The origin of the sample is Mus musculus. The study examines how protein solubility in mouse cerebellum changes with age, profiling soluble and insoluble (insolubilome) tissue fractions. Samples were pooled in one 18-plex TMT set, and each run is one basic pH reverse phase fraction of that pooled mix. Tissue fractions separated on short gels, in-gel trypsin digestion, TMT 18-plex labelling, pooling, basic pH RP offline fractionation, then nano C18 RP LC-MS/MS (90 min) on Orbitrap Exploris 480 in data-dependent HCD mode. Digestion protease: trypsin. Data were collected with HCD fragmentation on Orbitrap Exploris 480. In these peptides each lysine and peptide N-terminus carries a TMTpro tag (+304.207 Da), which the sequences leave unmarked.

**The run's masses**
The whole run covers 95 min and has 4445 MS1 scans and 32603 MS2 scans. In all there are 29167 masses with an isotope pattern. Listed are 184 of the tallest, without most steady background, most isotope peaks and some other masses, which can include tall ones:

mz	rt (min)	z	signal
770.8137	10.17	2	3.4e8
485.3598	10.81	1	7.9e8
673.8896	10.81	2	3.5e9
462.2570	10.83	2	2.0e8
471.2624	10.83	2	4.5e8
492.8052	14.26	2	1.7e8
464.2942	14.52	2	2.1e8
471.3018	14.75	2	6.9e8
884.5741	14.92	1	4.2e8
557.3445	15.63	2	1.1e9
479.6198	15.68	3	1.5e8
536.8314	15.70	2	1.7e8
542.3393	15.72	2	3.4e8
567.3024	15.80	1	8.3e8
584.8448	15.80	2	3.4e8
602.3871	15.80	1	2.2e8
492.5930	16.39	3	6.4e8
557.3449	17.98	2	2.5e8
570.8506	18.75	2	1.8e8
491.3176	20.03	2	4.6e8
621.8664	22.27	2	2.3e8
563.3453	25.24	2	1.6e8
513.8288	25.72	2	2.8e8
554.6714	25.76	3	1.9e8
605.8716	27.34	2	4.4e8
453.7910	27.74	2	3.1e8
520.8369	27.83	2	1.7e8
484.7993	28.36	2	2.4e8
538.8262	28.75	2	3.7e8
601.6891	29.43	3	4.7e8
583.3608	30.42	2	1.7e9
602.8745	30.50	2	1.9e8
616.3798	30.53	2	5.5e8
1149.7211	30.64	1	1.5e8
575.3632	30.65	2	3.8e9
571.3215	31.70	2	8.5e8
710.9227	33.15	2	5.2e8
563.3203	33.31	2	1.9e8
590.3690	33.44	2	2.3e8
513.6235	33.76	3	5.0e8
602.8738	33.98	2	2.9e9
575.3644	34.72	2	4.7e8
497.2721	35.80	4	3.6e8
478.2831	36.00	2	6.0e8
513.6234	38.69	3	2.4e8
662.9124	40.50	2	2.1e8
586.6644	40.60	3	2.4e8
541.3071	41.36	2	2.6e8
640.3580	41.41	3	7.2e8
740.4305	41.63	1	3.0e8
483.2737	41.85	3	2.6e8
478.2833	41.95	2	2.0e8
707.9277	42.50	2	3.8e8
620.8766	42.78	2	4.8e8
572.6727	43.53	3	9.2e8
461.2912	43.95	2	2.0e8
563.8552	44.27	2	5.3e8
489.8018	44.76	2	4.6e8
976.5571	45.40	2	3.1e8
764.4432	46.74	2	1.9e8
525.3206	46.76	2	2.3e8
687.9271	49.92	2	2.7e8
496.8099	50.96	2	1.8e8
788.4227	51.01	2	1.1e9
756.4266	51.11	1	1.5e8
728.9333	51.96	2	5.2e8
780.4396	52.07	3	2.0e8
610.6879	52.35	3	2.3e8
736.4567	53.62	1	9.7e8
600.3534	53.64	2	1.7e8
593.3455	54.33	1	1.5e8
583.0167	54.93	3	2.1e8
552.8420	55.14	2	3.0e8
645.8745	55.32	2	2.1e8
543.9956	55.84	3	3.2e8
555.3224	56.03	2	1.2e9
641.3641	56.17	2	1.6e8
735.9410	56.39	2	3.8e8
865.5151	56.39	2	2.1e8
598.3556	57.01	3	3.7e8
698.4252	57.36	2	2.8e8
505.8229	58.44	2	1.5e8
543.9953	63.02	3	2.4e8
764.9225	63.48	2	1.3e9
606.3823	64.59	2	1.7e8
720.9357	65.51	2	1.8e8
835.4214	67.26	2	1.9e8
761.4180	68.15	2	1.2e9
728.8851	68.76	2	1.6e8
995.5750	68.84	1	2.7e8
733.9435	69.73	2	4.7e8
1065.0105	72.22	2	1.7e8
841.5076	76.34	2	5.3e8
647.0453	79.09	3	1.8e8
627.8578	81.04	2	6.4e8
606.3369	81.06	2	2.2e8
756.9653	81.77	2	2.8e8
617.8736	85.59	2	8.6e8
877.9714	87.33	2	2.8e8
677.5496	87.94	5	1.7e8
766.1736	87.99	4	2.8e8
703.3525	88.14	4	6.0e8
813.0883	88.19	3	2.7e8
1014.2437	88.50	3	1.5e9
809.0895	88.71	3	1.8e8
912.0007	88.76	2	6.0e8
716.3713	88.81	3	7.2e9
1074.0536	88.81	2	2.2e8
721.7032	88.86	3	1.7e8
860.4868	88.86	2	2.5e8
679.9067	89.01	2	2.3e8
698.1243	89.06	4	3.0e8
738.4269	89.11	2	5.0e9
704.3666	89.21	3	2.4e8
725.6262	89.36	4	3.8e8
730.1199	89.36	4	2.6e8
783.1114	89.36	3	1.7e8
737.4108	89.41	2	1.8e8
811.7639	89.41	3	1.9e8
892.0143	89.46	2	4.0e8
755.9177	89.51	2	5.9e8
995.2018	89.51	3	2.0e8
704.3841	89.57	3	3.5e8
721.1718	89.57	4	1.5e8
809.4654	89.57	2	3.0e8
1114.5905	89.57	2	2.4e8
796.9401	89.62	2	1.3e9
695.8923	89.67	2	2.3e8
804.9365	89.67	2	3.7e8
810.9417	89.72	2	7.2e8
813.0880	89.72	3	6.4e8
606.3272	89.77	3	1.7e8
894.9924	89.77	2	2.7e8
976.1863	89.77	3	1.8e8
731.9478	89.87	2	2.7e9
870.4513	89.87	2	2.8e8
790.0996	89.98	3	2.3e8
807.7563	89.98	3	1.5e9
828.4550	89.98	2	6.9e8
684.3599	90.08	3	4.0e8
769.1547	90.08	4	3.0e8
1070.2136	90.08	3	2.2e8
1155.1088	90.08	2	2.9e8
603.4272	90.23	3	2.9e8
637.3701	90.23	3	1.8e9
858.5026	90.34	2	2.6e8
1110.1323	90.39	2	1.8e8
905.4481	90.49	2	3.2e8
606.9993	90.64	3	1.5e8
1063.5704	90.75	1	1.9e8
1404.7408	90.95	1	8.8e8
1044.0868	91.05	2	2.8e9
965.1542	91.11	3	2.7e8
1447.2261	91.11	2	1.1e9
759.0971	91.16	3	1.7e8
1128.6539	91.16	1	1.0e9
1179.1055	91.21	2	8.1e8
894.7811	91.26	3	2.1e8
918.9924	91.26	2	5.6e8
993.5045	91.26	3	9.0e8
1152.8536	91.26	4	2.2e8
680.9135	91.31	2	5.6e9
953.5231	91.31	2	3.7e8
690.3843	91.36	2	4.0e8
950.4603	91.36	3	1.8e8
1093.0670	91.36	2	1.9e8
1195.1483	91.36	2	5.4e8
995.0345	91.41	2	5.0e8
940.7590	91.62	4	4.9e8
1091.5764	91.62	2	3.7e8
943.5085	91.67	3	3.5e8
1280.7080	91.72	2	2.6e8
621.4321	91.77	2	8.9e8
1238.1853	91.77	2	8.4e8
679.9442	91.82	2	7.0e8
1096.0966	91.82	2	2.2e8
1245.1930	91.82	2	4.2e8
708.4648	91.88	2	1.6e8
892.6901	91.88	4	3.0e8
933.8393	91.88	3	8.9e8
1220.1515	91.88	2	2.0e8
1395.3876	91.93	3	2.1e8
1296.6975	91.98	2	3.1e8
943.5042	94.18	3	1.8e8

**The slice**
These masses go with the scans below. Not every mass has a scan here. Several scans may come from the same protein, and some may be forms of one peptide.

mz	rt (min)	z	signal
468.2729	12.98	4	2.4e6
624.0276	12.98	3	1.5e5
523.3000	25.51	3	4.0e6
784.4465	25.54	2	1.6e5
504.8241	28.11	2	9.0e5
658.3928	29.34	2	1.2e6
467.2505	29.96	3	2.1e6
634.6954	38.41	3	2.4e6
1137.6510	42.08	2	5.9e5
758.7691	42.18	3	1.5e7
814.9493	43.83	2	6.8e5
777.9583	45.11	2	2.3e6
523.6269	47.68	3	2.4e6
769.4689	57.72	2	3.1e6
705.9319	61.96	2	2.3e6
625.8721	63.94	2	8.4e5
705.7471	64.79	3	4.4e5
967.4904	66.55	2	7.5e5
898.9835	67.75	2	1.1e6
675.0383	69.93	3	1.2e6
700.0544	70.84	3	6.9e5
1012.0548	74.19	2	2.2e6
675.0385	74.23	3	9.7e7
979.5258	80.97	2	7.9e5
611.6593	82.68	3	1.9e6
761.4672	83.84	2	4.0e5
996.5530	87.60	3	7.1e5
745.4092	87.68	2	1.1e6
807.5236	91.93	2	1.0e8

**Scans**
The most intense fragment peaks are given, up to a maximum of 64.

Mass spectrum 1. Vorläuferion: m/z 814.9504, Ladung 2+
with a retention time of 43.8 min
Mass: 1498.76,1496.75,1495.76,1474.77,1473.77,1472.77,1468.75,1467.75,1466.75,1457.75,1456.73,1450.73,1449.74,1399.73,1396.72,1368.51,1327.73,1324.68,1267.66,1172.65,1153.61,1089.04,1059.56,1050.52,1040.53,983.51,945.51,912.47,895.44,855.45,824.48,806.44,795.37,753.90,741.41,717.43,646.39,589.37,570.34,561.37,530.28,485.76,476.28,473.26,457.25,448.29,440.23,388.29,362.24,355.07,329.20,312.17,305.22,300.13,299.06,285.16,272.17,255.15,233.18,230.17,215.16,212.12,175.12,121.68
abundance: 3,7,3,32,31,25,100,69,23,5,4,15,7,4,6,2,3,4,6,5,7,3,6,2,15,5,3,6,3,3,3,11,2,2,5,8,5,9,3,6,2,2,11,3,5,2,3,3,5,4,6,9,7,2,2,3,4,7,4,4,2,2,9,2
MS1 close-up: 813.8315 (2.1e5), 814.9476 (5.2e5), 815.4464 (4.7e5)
What it could be:
1. GNLGAGNGNLQGPR | very high
Source protein: Matrin-3 (Matr3, Q8K310)
Peak labels:
175.12 → y1
255.15 → y2-NH3
272.17 → y2
285.16 → int NLG
300.13 → int GAGN
305.22 → intact tag
312.17 → y3-NH3
329.20 → y3
362.24 → b1
440.23 → y4-NH3
448.29 → a2
457.25 → y4
476.28 → b2
561.37 → a3
570.34 → y5
589.37 → b3
646.39 → b4
717.43 → b5
741.41 → y7
806.44 → precursor-NH3++
855.45 → y8
895.44 → y9-NH3
912.47 → y9
945.51 → b8
983.51 → y10
1040.53 → y11
1059.56 → b9
1153.61 → y12
1172.65 → b10
1267.66 → y13

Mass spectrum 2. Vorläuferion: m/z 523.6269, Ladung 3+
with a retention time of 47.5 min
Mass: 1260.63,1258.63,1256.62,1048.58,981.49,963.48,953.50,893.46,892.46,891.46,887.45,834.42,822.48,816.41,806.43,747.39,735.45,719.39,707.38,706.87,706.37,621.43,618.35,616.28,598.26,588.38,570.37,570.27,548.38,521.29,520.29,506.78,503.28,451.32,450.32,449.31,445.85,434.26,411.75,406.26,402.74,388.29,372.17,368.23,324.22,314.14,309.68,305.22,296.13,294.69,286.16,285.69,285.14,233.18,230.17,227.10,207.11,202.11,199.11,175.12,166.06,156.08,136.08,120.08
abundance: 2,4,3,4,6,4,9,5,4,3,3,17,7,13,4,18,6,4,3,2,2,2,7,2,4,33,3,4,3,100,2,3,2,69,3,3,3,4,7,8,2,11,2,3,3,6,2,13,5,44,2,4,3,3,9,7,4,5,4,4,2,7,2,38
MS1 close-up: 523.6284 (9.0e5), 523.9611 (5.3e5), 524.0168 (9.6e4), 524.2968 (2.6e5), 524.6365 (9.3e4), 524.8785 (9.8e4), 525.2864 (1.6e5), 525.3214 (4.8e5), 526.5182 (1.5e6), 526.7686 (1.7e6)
What it could be:
1. TDPESFHK | very high
Source protein: Neuroblastoma amplified sequence (Nbas, E9Q411)
Peak labels:
120.08 → imm(F)
199.11 → int PE-CO
227.10 → int PE
285.14 → int FH
294.69 → y2++
296.13 → int PES-H2O
305.22 → intact tag
314.14 → int PES
368.23 → y3++
372.17 → int SFH
402.74 → y4-H2O++
406.26 → b1
411.75 → y4++
451.32 → y1
503.28 → b2-H2O
521.29 → b2
570.37 → y2-H2O
588.38 → y2
598.26 → int PESFH
618.35 → b3
719.39 → a4
735.45 → y3
747.39 → b4
806.43 → a5
816.41 → b5-H2O
822.48 → y4
834.42 → b5
953.50 → a6
963.48 → b6-H2O
981.49 → b6
1048.58 → y6

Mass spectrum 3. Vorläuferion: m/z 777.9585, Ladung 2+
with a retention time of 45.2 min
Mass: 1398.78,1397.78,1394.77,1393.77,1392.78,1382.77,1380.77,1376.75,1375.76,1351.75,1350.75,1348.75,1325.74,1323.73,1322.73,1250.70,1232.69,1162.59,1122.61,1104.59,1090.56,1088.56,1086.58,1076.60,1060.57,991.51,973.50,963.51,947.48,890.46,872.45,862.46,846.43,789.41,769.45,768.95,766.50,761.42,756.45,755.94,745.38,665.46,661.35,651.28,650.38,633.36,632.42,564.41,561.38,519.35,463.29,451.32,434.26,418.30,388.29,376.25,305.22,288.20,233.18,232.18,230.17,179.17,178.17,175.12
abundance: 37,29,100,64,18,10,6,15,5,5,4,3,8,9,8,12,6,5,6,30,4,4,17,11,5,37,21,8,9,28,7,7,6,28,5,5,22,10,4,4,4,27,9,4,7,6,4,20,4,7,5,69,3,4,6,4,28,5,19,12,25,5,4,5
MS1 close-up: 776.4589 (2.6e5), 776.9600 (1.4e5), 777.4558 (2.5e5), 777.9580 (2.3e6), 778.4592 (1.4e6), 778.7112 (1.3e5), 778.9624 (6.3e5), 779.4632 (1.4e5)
What it could be:
1. EQAEQTLK | low
Source protein: Dachshund homolog 1 (Dach1, Q9QYB2), if the peptide is right
Peak labels:
305.22 → intact tag
434.26 → b1
451.32 → y1
564.41 → y2
633.36 → b3
665.46 → y3
768.95 → precursor-H2O++
769.45 → precursor-NH3++
862.46 → a5
872.45 → b5-H2O
890.46 → b5
963.51 → a6
973.50 → b6-H2O
991.51 → b6
1076.60 → a7
1086.58 → b7-H2O
1104.59 → b7

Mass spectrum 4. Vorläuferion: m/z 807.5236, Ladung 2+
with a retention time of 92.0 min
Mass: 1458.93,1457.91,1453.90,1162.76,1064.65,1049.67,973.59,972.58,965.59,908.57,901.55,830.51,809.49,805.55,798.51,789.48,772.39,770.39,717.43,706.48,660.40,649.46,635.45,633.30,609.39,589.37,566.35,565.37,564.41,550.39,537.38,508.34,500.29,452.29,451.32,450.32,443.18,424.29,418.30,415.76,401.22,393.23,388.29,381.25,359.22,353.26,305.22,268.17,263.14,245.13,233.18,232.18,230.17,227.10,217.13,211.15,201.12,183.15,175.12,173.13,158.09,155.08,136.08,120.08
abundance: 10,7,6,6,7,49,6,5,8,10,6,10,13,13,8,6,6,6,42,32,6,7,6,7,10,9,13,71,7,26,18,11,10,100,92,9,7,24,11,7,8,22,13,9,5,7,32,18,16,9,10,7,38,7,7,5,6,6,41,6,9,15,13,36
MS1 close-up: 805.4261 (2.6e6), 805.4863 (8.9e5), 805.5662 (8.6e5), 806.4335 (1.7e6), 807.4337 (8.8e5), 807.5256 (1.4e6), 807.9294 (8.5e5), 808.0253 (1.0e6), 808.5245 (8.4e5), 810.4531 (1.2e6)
What it could be:
1. FIPFVGVVK | very high
Source protein: Phosphofurin acidic cluster sorting protein 2 (Pacs2, Q3V3Q7)
Peak labels:
120.08 → imm(F)
183.15 → int IP-CO
211.15 → int IP
217.13 → int PF-CO
245.13 → int PF
305.22 → intact tag
401.22 → int PFVG
424.29 → a1
451.32 → y1
452.29 → b1
500.29 → int PFVGV
537.38 → a2
550.39 → y2
565.37 → b2
649.46 → y3
706.48 → y4
798.51 → precursor-H2O++
805.55 → y5
809.49 → b4
908.57 → b5
965.59 → b6
1049.67 → y7
1064.65 → b7
1162.76 → y8

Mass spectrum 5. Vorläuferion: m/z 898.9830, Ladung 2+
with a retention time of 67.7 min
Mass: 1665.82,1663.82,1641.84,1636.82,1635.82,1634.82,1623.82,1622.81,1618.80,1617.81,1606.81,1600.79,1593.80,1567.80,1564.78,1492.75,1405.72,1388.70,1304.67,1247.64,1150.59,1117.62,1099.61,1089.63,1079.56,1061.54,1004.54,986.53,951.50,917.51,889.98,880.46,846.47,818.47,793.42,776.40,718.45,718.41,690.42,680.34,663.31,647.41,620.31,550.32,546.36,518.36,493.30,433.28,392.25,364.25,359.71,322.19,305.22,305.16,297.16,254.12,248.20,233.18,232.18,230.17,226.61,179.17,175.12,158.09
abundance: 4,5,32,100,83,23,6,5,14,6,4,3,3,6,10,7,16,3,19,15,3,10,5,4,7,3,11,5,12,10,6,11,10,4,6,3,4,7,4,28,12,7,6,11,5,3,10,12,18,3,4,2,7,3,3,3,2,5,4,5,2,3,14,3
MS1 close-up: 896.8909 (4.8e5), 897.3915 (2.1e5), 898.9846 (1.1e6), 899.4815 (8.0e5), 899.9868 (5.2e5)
What it could be:
1. STGPAQASLPSSSFR | very high
Source protein: PR domain zinc finger protein 2 (Prdm2, A2A7B5)
Peak labels:
158.09 → y1-NH3
175.12 → y1
297.16 → int PAQ
305.16 → y2-NH3
305.22 → intact tag
322.19 → y2
364.25 → a1
392.25 → b1
493.30 → b2
550.32 → b3
663.31 → y6-NH3
680.34 → y6
690.42 → a5
718.41 → b5
776.40 → y7-NH3
793.42 → y7
818.47 → a6
846.47 → b6
880.46 → y8
889.98 → precursor-H2O++
917.51 → b7
951.50 → y9
986.53 → b8-H2O
1004.54 → b8
1061.54 → y10-H2O
1079.56 → y10
1089.63 → a9
1099.61 → b9-H2O
1117.62 → b9
1150.59 → y11
1247.64 → y12
1304.67 → y13
1405.72 → y14

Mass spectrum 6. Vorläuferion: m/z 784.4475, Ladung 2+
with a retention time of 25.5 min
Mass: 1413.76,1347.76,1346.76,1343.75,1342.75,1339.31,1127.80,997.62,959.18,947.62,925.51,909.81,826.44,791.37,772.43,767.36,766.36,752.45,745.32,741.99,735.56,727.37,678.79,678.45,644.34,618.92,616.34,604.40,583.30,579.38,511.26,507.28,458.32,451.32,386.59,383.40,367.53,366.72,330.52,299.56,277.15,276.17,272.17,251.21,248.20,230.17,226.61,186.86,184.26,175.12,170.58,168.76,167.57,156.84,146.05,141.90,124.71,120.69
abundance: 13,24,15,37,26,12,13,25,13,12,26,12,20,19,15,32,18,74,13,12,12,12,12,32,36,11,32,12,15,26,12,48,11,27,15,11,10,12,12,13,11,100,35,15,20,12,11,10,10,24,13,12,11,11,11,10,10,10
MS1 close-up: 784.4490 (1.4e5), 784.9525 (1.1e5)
What it could be:
1. SDHM(ox)VVQK | very high
Source protein: AP-3 complex subunit beta-2 (Ap3b2, Q9JME5)
Peak labels:
451.32 → y1
507.28 → b2
579.38 → y2
616.34 → a3
644.34 → b3
678.45 → y3
727.37 → b4-CH4SO
752.45 → precursor-CH4SO++
791.37 → b4
826.44 → b5-CH4SO
925.51 → b6-CH4SO
997.62 → y6-CH4SO

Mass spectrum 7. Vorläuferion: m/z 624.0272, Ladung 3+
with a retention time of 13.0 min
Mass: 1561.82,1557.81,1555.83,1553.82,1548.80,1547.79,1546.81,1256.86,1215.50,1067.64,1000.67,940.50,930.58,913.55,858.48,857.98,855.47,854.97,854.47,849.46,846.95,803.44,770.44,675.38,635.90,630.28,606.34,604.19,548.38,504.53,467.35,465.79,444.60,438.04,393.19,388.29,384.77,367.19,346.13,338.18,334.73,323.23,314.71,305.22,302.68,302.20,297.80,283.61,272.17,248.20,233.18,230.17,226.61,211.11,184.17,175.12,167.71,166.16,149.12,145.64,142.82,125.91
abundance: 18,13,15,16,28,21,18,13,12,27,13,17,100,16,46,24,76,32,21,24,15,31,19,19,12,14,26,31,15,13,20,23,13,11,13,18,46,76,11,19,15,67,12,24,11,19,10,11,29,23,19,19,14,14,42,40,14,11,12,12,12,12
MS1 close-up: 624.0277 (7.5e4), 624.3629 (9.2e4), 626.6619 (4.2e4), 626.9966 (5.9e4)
What it could be:
1. QQNQHPEKPR | very high
Source protein: Pericentriolar material 1 protein (Pcm1, Q9R0L6)
Peak labels:
175.12 → y1
272.17 → y2
305.22 → intact tag
465.79 → y5++
675.38 → b3
803.44 → b4
913.55 → y5-NH3
930.58 → y5
940.50 → b5
1067.64 → y6

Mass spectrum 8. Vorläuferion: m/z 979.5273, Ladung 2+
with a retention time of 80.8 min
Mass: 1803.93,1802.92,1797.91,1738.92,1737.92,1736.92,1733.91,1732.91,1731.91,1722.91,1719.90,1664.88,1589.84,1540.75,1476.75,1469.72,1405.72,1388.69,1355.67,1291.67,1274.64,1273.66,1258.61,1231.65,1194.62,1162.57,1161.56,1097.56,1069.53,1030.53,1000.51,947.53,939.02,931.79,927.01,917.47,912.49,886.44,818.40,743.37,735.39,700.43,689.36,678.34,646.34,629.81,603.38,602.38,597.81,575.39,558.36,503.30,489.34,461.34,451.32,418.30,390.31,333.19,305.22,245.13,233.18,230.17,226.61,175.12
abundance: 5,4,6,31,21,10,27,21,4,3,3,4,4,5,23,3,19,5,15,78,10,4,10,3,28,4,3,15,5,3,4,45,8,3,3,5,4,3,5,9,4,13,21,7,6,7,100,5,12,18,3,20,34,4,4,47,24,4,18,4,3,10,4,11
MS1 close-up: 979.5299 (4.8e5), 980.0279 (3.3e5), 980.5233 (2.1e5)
What it could be:
1. LANPPPM(ox)VEGEGLASR | very high
Source protein: Ankyrin-3 (Ank3, G5E8K5)
Peak labels:
175.12 → y1
245.13 → y2-NH3
305.22 → intact tag
333.19 → y3
390.31 → a1
418.30 → b1
461.34 → a2
489.34 → b2
503.30 → y5
575.39 → a3
597.81 → y12-CH4SO++
603.38 → b3
629.81 → y12++
646.34 → y13-CH4SO++
678.34 → y13++
689.36 → y7
700.43 → b4
818.40 → y8
917.47 → y9
947.53 → precursor-CH4SO++
1000.51 → y10-CH4SO
1097.56 → y11-CH4SO
1161.56 → y11
1162.57 → y11 M+1
1194.62 → y12-CH4SO
1258.61 → y12
1291.67 → y13-CH4SO
1355.67 → y13
1405.72 → y14-CH4SO
1469.72 → y14
1476.75 → y15-CH4SO
1540.75 → y15

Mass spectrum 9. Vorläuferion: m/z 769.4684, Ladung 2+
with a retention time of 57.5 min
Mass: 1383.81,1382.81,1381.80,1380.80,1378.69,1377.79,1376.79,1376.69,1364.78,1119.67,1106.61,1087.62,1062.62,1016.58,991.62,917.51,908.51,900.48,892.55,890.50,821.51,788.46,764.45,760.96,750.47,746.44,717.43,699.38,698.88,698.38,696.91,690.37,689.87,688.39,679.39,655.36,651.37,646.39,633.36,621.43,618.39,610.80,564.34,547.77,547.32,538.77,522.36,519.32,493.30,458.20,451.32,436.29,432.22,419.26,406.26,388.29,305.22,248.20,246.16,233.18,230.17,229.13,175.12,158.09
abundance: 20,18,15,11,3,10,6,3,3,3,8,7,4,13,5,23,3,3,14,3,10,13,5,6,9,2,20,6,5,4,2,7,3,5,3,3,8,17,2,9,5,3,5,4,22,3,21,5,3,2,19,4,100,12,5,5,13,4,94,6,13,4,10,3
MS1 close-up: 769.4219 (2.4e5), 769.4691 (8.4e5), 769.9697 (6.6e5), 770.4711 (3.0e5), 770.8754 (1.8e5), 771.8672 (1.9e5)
What it could be:
1. NQVAAEVAK | very high
Source protein: Methionine--tRNA ligase, cytoplasmic (Mars1, Q68FL6)
Peak labels:
305.22 → intact tag
419.26 → b1
451.32 → y1
519.32 → a2
522.36 → y2
547.32 → b2
618.39 → a3
621.43 → y3
646.39 → b3
717.43 → b4
750.47 → y4
760.96 → precursor-NH3++
788.46 → b5
821.51 → y5
892.55 → y6
900.48 → b6-NH3
917.51 → b6
991.62 → y7
1016.58 → b7
1087.62 → b8
1119.67 → y8

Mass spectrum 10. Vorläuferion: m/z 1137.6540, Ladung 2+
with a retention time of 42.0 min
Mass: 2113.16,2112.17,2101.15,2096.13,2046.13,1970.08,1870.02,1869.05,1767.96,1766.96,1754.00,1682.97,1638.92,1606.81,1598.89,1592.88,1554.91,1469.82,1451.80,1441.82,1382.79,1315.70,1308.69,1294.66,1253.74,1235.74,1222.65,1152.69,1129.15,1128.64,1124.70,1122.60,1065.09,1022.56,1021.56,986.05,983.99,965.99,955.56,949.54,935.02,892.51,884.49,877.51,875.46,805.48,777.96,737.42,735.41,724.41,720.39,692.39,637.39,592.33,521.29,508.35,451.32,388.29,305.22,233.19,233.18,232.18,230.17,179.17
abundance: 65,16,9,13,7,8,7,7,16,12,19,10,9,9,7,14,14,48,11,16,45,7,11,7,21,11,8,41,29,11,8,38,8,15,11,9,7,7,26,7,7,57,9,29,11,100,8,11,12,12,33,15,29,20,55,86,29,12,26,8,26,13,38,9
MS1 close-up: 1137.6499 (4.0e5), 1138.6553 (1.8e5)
What it could be:
1. TDAQKTESPAEGK | very high
Source protein: Matrin-3 (Matr3, Q8K310)
Peak labels:
305.22 → intact tag
451.32 → y1
508.35 → y2
521.29 → b2
592.33 → b3
637.39 → y3
692.39 → a4
720.39 → b4
735.41 → b8++
777.96 → y9++
805.48 → y5
875.46 → b11-NH3++
877.51 → y11++
892.51 → y6
935.02 → y12++
1021.56 → y7
1122.60 → y8
1124.70 → a5
1128.64 → precursor-H2O++
1129.15 → precursor-NH3++
1152.69 → b5
1235.74 → b6-H2O
1253.74 → b6
1382.79 → b7
1441.82 → a8
1451.80 → b8-H2O
1469.82 → b8
1554.91 → y9
1682.97 → y10
1754.00 → y11
1766.96 → b11
1767.96 → b11 M+1

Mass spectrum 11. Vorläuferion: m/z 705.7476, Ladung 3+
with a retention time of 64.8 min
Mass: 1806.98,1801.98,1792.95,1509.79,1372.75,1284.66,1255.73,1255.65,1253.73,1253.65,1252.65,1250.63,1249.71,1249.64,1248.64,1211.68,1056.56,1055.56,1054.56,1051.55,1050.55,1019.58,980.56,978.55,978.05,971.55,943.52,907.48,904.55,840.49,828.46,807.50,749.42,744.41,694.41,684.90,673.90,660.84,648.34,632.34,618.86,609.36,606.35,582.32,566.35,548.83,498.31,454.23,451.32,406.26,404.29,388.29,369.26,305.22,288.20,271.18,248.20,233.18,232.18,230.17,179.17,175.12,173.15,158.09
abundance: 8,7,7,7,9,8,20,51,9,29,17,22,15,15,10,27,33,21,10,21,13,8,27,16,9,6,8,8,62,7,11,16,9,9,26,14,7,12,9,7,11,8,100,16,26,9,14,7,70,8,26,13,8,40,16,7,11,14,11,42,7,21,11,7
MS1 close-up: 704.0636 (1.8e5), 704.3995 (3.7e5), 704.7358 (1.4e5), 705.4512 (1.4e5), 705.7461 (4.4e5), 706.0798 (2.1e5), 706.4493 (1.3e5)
What it could be:
1. KEETDPLQDK | very high
Source protein: Protein FAM210A (Fam210a, Q8BGY7)
Peak labels:
305.22 → intact tag
369.26 → b1++
451.32 → y1
454.23 → int DPLQ
498.31 → b3++
548.83 → b4++
566.35 → y2
606.35 → b5++
694.41 → y3
807.50 → y4
904.55 → y5
1019.58 → y6
1211.68 → b5

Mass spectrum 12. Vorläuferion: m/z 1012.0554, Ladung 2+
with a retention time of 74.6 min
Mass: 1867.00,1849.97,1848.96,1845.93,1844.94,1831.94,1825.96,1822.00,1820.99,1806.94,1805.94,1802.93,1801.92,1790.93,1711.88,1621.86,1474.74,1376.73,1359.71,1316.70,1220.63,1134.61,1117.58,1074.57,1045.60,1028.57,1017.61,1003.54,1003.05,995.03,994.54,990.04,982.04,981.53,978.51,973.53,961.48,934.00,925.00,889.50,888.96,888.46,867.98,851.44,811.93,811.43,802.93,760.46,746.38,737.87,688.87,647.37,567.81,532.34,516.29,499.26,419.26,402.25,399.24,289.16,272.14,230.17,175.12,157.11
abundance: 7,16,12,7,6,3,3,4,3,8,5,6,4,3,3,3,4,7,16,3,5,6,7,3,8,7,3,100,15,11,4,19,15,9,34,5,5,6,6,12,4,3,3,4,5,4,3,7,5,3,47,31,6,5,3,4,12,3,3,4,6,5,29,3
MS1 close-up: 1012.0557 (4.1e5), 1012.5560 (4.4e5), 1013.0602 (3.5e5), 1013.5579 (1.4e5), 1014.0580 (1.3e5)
What it could be:
1. NLDIERPTYTNLNR | very high
Source protein: Tubulin alpha-1A chain (Tuba1a, P68369) (or a close relative)
Peak labels:
157.11 → y1-H2O
175.12 → y1
272.14 → y2-NH3
289.16 → y2
399.24 → int IER
402.25 → y3
419.26 → b1
499.26 → y4-NH3
516.29 → y4
532.34 → b2
567.81 → y9++
647.37 → b3
688.87 → y11++
737.87 → y12-NH3++
746.38 → y12++
760.46 → b4
802.93 → y13++
811.43 → b11++
811.93 → b11++ M+1
867.98 → b12++
889.50 → b5
925.00 → b13++
961.48 → y8-NH3
978.51 → y8
1003.05 → precursor-H2O++
1003.54 → precursor-NH3++
1017.61 → a6
1028.57 → b6-NH3
1045.60 → b6
1117.58 → y9-NH3
1134.61 → y9
1359.71 → y11-NH3
1376.73 → y11
1474.74 → y12-NH3
1621.86 → b11

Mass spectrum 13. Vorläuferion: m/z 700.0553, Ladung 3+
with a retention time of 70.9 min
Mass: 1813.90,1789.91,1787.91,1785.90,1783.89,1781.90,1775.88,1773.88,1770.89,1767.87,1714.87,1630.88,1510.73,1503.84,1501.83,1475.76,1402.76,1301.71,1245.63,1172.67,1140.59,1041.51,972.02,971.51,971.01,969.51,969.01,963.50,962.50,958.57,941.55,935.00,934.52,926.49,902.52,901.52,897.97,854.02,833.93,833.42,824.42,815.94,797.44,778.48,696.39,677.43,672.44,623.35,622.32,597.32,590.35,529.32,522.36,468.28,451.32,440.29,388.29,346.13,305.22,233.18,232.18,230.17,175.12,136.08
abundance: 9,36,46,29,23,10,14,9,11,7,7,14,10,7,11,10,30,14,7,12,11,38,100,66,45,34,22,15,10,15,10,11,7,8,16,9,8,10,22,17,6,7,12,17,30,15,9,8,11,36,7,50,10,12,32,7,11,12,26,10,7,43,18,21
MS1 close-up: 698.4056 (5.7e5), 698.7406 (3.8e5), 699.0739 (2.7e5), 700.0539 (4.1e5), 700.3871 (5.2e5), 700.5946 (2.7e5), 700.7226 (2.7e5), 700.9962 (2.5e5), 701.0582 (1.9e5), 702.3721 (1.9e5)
What it could be:
1. YEVTEDVYTSRK | very high
Source protein: DCC-interacting protein 13-alpha (Appl1, Q8K3H0)
Peak labels:
136.08 → imm(Y)
305.22 → intact tag
346.13 → int TED
440.29 → a1
451.32 → y1
468.28 → b1
529.32 → y6++
597.32 → b2
677.43 → y3-NH3
696.39 → b3
778.48 → y4-NH3
797.44 → b4
815.94 → y11++
824.42 → b11++
926.49 → b5
941.55 → y5-NH3
958.57 → y5
1041.51 → b6
1140.59 → b7
1172.67 → y7
1301.71 → y8
1402.76 → y9
1501.83 → y10
1630.88 → y11

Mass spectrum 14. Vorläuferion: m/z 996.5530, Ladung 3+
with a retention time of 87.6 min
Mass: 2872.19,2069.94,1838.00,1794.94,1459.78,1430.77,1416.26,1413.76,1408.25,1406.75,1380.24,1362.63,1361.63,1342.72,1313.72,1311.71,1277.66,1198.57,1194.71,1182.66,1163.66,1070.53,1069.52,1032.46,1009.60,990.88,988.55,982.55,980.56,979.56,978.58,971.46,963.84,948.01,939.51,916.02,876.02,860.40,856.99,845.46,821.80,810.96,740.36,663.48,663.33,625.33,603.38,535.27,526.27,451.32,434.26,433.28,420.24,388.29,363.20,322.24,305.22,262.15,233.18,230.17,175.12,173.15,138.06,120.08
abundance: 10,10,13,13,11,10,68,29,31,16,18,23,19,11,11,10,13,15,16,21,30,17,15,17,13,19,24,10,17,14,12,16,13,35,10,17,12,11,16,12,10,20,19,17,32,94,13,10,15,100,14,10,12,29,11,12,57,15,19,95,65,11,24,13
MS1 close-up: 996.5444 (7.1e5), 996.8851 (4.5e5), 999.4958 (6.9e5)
What it could be:
1. ENDKVKYEVTEDVYTSR | very high
Source protein: DCC-interacting protein 13-alpha (Appl1, Q8K3H0)
Peak labels:
175.12 → y1
262.15 → y2
305.22 → intact tag
363.20 → y3
434.26 → b1
526.27 → y4
625.33 → y5
663.33 → b3
740.36 → y6
990.88 → precursor-NH3+++
1009.60 → b9++
1069.52 → y9
1070.53 → y9 M+1
1194.71 → b5
1198.57 → y10
1361.63 → y11
1362.63 → y11 M+1

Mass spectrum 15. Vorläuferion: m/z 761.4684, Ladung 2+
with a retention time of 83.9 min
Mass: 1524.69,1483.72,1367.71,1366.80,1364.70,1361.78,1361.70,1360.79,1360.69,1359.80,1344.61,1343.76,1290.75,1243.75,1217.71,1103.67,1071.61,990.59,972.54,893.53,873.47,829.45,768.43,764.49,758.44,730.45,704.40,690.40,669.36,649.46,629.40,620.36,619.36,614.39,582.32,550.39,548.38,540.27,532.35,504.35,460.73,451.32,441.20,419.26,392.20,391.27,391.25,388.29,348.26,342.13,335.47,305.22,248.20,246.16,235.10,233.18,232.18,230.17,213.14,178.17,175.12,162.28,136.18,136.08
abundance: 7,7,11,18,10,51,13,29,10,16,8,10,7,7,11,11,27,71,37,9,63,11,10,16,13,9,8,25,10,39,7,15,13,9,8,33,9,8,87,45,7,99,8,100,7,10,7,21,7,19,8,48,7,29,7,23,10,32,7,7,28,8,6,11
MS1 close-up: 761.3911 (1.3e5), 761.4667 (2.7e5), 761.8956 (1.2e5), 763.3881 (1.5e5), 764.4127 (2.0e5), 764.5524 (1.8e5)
What it could be:
1. NLPEDVVK | very high
Source protein: Centrosome-associated protein ALMS1 (Alms1, Q8K4E0)
Peak labels:
305.22 → intact tag
342.13 → int PED
391.27 → a1
419.26 → b1
441.20 → int PEDV
451.32 → y1
504.35 → a2
532.35 → b2
540.27 → int PEDVV
550.39 → y2
629.40 → b3
649.46 → y3
730.45 → a4
758.44 → b4
764.49 → y4
873.47 → b5
893.53 → y5
972.54 → b6
990.59 → y6
1071.61 → b7
1103.67 → y7

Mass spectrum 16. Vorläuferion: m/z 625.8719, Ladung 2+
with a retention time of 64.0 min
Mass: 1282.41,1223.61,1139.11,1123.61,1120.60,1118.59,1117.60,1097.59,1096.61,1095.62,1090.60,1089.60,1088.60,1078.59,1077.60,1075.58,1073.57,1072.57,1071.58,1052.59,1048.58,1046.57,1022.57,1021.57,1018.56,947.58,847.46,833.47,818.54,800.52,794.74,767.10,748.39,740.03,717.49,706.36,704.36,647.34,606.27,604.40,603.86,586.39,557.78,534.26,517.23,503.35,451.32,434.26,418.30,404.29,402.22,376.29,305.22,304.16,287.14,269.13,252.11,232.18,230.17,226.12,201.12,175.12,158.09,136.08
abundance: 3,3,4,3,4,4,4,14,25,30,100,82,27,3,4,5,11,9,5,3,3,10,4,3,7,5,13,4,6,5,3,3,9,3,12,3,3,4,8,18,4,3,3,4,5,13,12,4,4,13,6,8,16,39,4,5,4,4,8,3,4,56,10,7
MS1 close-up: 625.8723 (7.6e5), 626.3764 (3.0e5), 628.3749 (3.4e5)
What it could be:
1. VVTLTEER | very high
Source protein: Cytochrome c oxidase subunit 4 isoform 2, mitochondrial (Cox4i2, Q91W29)
Peak labels:
158.09 → y1-NH3
175.12 → y1
287.14 → y2-NH3
304.16 → y2
305.22 → intact tag
376.29 → a1
404.29 → b1
503.35 → b2
517.23 → y4-NH3
534.26 → y4
586.39 → b3-H2O
604.40 → b3
647.34 → y5
717.49 → b4
748.39 → y6
800.52 → b5-H2O
818.54 → b5
847.46 → y7
947.58 → b6

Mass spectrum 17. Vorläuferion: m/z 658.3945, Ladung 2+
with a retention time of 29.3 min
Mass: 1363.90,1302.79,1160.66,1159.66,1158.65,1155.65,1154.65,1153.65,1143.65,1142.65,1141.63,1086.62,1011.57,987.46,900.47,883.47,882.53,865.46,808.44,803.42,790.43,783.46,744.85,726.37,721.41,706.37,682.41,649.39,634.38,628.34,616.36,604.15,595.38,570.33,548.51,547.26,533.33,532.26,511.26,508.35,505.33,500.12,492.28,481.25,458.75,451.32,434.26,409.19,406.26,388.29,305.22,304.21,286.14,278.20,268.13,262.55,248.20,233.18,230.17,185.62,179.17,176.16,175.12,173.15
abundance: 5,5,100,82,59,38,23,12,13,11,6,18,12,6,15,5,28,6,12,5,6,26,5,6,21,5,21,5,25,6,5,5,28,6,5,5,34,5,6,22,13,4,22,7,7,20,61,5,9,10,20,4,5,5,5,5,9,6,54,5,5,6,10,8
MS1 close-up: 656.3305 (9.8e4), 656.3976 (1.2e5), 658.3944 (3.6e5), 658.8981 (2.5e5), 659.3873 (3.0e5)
What it could be:
1. EVTSSGK | very high
Source protein: Protein capicua homolog (Cic, Q924A2)
Peak labels:
305.22 → intact tag
406.26 → a1
434.26 → b1
451.32 → y1
505.33 → a2
508.35 → y2
533.33 → b2
595.38 → y3
616.36 → b3-H2O
634.38 → b3
649.39 → precursor-H2O++
682.41 → y4
721.41 → b4
783.46 → y5
790.43 → b5-H2O
808.44 → b5
865.46 → b6
882.53 → y6

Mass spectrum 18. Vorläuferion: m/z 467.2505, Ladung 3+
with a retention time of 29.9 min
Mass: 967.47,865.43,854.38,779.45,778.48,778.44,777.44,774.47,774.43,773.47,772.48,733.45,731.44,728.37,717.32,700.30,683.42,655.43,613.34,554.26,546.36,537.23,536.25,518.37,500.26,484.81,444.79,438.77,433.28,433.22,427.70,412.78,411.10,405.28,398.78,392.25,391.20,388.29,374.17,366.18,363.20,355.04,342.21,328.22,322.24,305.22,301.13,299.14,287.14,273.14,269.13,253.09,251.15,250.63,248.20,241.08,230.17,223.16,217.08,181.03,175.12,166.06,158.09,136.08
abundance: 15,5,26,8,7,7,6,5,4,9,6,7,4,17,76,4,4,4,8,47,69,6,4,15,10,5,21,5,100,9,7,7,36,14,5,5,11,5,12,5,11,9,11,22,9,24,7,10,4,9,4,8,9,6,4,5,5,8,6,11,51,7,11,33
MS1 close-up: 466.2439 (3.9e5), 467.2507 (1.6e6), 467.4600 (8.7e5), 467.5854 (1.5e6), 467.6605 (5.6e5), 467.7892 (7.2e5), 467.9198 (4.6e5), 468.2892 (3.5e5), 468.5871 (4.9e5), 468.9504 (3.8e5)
What it could be:
1. QLHYYSER | very high
Source protein: Neuroblastoma amplified sequence (Nbas, E9Q411)
Peak labels:
136.08 → imm(Y)
158.09 → y1-NH3
175.12 → y1
217.08 → int SE
223.16 → int LH-CO
251.15 → int LH
273.14 → int HY-CO
287.14 → y2-NH3
301.13 → int HY
305.22 → intact tag
342.21 → b3++
374.17 → y3-NH3
391.20 → y3
405.28 → a1
427.70 → y6++
433.28 → b1
518.37 → a2
536.25 → y4-H2O
537.23 → y4-NH3
546.36 → b2
554.26 → y4
655.43 → a3
683.42 → b3
700.30 → y5-NH3
717.32 → y5
854.38 → y6
967.47 → y7

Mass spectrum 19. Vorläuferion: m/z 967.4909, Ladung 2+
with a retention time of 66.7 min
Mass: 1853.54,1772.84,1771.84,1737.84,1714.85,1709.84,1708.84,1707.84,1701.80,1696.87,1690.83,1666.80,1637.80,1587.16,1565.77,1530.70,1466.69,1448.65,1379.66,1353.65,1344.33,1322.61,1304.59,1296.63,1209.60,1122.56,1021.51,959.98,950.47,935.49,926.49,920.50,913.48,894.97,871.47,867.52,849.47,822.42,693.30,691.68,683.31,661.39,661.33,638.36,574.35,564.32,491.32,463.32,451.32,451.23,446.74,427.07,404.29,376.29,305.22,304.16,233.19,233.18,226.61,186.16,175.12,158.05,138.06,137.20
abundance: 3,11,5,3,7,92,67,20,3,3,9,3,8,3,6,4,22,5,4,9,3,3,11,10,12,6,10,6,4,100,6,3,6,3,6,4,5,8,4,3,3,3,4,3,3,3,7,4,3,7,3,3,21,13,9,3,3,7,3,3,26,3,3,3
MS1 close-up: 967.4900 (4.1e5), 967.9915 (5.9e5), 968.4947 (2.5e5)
What it could be:
1. VSM(ox)SSTAQGSNIFER | very high
Source protein: Syndecan-4 (Sdc4, O35988)
Peak labels:
175.12 → y1
304.16 → y2
305.22 → intact tag
376.29 → a1
404.29 → b1
451.23 → y3
463.32 → a2
491.32 → b2
564.32 → y4
574.35 → b3-CH4SO
638.36 → b3
661.33 → y5-NH3
661.39 → b4-CH4SO
822.42 → y7
849.47 → b6-CH4SO
920.50 → b7-CH4SO
935.49 → precursor-CH4SO++
950.47 → y8
1021.51 → y9
1122.56 → y10
1209.60 → y11
1296.63 → y12
1379.66 → y13-CH4SO
1466.69 → y14-CH4SO
1530.70 → y14

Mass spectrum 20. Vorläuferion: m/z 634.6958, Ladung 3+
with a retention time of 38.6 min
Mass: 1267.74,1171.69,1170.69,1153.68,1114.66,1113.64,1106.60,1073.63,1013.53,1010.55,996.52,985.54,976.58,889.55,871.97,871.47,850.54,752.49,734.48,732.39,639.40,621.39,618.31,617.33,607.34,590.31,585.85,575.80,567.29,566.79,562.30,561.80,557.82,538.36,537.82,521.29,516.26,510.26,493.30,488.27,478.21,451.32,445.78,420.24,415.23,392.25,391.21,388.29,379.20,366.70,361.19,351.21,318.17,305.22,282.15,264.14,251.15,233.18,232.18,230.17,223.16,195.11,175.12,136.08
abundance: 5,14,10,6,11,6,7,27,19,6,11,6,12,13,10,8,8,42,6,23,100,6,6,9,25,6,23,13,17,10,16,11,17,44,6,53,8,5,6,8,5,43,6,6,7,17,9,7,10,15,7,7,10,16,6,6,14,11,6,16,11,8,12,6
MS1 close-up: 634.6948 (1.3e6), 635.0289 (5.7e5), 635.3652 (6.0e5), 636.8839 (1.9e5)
What it could be:
1. SENPPPSHLTSK | very high
Source protein: G protein-regulated inducer of neurite outgrowth 3 (Gprin3, Q8BWS5)
Peak labels:
195.11 → int PP
223.16 → int HL-CO
251.15 → int HL
264.14 → int PPS-H2O
282.15 → int PPS
305.22 → intact tag
379.20 → int PPPS
392.25 → b1
451.32 → y1
493.30 → a2
516.26 → int PPPSH
521.29 → b2
538.36 → y2
566.79 → b8-H2O++
575.80 → b8++
585.85 → y8++
607.34 → a3
617.33 → b3-H2O
618.31 → b3-NH3
621.39 → y3-H2O
639.40 → y3
732.39 → b4
734.48 → y4-H2O
752.49 → y4
889.55 → y5
976.58 → y6
985.54 → a7
1013.53 → b7
1073.63 → y7
1170.69 → y8
1171.69 → y8 M+1
1267.74 → y9

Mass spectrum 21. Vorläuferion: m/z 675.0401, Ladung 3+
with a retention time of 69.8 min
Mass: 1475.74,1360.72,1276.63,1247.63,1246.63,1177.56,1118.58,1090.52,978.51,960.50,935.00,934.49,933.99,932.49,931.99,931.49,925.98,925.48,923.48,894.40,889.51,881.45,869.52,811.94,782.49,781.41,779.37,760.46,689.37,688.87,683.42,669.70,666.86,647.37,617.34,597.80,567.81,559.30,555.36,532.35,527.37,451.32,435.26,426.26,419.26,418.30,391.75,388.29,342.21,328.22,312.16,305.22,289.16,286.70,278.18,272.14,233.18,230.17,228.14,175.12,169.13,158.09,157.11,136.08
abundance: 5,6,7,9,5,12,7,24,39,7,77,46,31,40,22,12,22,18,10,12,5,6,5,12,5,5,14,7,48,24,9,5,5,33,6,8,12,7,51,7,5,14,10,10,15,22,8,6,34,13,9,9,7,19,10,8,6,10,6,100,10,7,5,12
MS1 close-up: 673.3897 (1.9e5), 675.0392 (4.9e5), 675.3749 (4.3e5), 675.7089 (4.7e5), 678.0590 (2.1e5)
Same neutral mass as scan 12, at another charge, but 5 min earlier. Recurring here: that scan's b3, b4, b5, y1, y2, y8, y9++ and y11++.
What it could be:
1. NLDIERPTYTNLNR | very high
Source protein: Tubulin alpha-1A chain (Tuba1a, P68369) (or a close relative)
Peak labels:
136.08 → imm(Y)
157.11 → y1-H2O
158.09 → y1-NH3
175.12 → y1
272.14 → y2-NH3
289.16 → y2
305.22 → intact tag
419.26 → b1
532.35 → b2
559.30 → y9-NH3++
567.81 → y9++
617.34 → y5
647.37 → b3
688.87 → y11++
760.46 → b4
881.45 → y7
889.51 → b5
960.50 → y8-H2O
978.51 → y8
1246.63 → y10-NH3

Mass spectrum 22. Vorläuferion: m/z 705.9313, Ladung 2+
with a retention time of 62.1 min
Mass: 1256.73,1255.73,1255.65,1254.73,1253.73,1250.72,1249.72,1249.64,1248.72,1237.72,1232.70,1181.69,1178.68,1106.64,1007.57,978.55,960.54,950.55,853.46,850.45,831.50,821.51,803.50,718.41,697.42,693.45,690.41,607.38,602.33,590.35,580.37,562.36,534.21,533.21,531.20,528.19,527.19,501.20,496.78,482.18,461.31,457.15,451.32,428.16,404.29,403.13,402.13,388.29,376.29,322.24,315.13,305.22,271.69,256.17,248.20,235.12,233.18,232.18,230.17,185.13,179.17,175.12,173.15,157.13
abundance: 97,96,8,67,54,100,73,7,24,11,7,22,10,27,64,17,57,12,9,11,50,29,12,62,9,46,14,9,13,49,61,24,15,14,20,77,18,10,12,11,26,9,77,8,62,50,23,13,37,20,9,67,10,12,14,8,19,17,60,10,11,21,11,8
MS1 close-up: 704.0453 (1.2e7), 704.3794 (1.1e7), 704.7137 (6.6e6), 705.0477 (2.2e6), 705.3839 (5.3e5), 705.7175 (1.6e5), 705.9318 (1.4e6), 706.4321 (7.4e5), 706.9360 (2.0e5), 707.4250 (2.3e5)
What it could be:
1. VGEQLEK | very high
Source protein: MIF4G domain-containing protein (Mif4gd, Q3UBZ5)
Peak labels:
305.22 → intact tag
315.13 → int GEQ
376.29 → a1
404.29 → b1
451.32 → y1
461.31 → b2
562.36 → a3
580.37 → y2
590.35 → b3
690.41 → a4
693.45 → y3
697.42 → precursor-NH3++
718.41 → b4
803.50 → y4-H2O
821.51 → y4
831.50 → b5
950.55 → y5
960.54 → b6
1007.57 → y6

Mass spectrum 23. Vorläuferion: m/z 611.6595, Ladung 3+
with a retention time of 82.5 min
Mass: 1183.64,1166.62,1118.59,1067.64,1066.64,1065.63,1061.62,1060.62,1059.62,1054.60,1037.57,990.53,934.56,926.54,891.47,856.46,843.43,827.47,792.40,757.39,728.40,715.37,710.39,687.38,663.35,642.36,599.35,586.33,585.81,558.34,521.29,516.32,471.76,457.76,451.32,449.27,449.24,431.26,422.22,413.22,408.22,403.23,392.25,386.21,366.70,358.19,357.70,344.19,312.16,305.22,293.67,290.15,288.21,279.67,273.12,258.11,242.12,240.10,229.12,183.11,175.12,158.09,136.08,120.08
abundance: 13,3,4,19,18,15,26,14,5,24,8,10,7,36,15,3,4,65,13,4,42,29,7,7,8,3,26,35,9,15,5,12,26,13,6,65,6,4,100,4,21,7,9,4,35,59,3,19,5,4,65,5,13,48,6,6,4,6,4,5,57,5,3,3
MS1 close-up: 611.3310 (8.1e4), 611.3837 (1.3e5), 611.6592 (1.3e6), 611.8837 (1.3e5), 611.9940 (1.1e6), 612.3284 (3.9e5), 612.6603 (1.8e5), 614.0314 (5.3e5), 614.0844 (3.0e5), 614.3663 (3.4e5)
What it could be:
1. SGHEQVVEM(ox)LLDR | very high
Source protein: Ankyrin-3 (Ank3, G5E8K5)
Peak labels:
158.09 → y1-NH3
175.12 → y1
229.12 → int VE
240.10 → int EQ-H2O
258.11 → int EQ
273.12 → y2-NH3
290.15 → y2
293.67 → b3++
305.22 → intact tag
358.19 → b4++
386.21 → y3-NH3
392.25 → b1
403.23 → y3
413.22 → b5-H2O++
422.22 → b5++
431.26 → b2-H2O
449.27 → b2
471.76 → b6++
516.32 → y4
521.29 → b7++
558.34 → a3
585.81 → b8++
586.33 → b3
599.35 → y5-CH4SO
663.35 → y5
687.38 → a4
715.37 → b4
728.40 → y6-CH4SO
792.40 → y6
827.47 → y7-CH4SO
843.43 → b5
891.47 → y7
926.54 → y8-CH4SO
990.53 → y8
1054.60 → y9-CH4SO
1118.59 → y9
1183.64 → y10-CH4SO

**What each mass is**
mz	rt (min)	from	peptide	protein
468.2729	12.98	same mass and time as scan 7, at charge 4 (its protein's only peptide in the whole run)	QQNQHPEKPR	Pcm1 (rests on one peptide)
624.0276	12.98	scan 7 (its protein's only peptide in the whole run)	QQNQHPEKPR	Pcm1 (rests on one peptide)
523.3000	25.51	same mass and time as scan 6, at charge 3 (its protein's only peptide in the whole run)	SDHM(ox)VVQK	Ap3b2 (rests on one peptide)
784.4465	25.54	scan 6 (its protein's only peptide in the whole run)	SDHM(ox)VVQK	Ap3b2 (rests on one peptide)
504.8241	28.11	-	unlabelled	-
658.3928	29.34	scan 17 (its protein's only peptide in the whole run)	EVTSSGK	Cic (rests on one peptide)
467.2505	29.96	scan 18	QLHYYSER	Nbas
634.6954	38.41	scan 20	SENPPPSHLTSK	Gprin3
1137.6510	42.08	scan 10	TDAQKTESPAEGK	Matr3
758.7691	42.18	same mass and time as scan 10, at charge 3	TDAQKTESPAEGK	Matr3
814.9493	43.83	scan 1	GNLGAGNGNLQGPR	Matr3
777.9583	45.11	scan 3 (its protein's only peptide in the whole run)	EQAEQTLK (only a guess)	Dach1, if the peptide is right (rests on one peptide)
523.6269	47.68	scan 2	TDPESFHK	Nbas
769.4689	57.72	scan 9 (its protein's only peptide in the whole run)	NQVAAEVAK	Mars1 (rests on one peptide)
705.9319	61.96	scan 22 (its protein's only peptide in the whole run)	VGEQLEK	Mif4gd (rests on one peptide)
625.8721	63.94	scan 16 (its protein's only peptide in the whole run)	VVTLTEER	Cox4i2 (rests on one peptide)
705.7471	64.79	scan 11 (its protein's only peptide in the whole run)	KEETDPLQDK	Fam210a (rests on one peptide)
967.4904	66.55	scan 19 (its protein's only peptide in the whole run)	VSM(ox)SSTAQGSNIFER	Sdc4 (rests on one peptide)
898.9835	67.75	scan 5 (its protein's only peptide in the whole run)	STGPAQASLPSSSFR	Prdm2 (rests on one peptide)
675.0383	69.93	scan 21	NLDIERPTYTNLNR	Tuba1a (or a close relative)
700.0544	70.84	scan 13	YEVTEDVYTSRK	Appl1
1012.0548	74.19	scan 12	NLDIERPTYTNLNR	Tuba1a (or a close relative)
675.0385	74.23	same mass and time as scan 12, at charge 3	NLDIERPTYTNLNR	Tuba1a (or a close relative)
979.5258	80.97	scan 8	LANPPPM(ox)VEGEGLASR	Ank3
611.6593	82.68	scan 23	SGHEQVVEM(ox)LLDR	Ank3
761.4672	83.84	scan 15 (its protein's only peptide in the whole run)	NLPEDVVK	Alms1 (rests on one peptide)
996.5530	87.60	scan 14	ENDKVKYEVTEDVYTSR	Appl1
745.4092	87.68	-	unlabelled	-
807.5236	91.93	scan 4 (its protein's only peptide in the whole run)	FIPFVGVVK	Pacs2 (rests on one peptide)

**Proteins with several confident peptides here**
- Scans 1 and 10: 2 peptides of Matrin-3 (Matr3, Q8K310). These scans cover residues 374-387 and 612-624 of its 846 residues.
- Scans 2 and 18: 2 peptides of Neuroblastoma amplified sequence (Nbas, E9Q411). These scans cover residues 1616-1623 and 1719-1726 of its 2356 residues.
- Scans 8 and 23: 2 peptides of Ankyrin-3 (Ank3, G5E8K5). These scans cover residues 294-306 and 1031-1046 of its 1961 residues.
- Scans 13 and 14: 2 peptides of DCC-interacting protein 13-alpha (Appl1, Q8K3H0). These scans cover residues 155-172 of its 707 residues.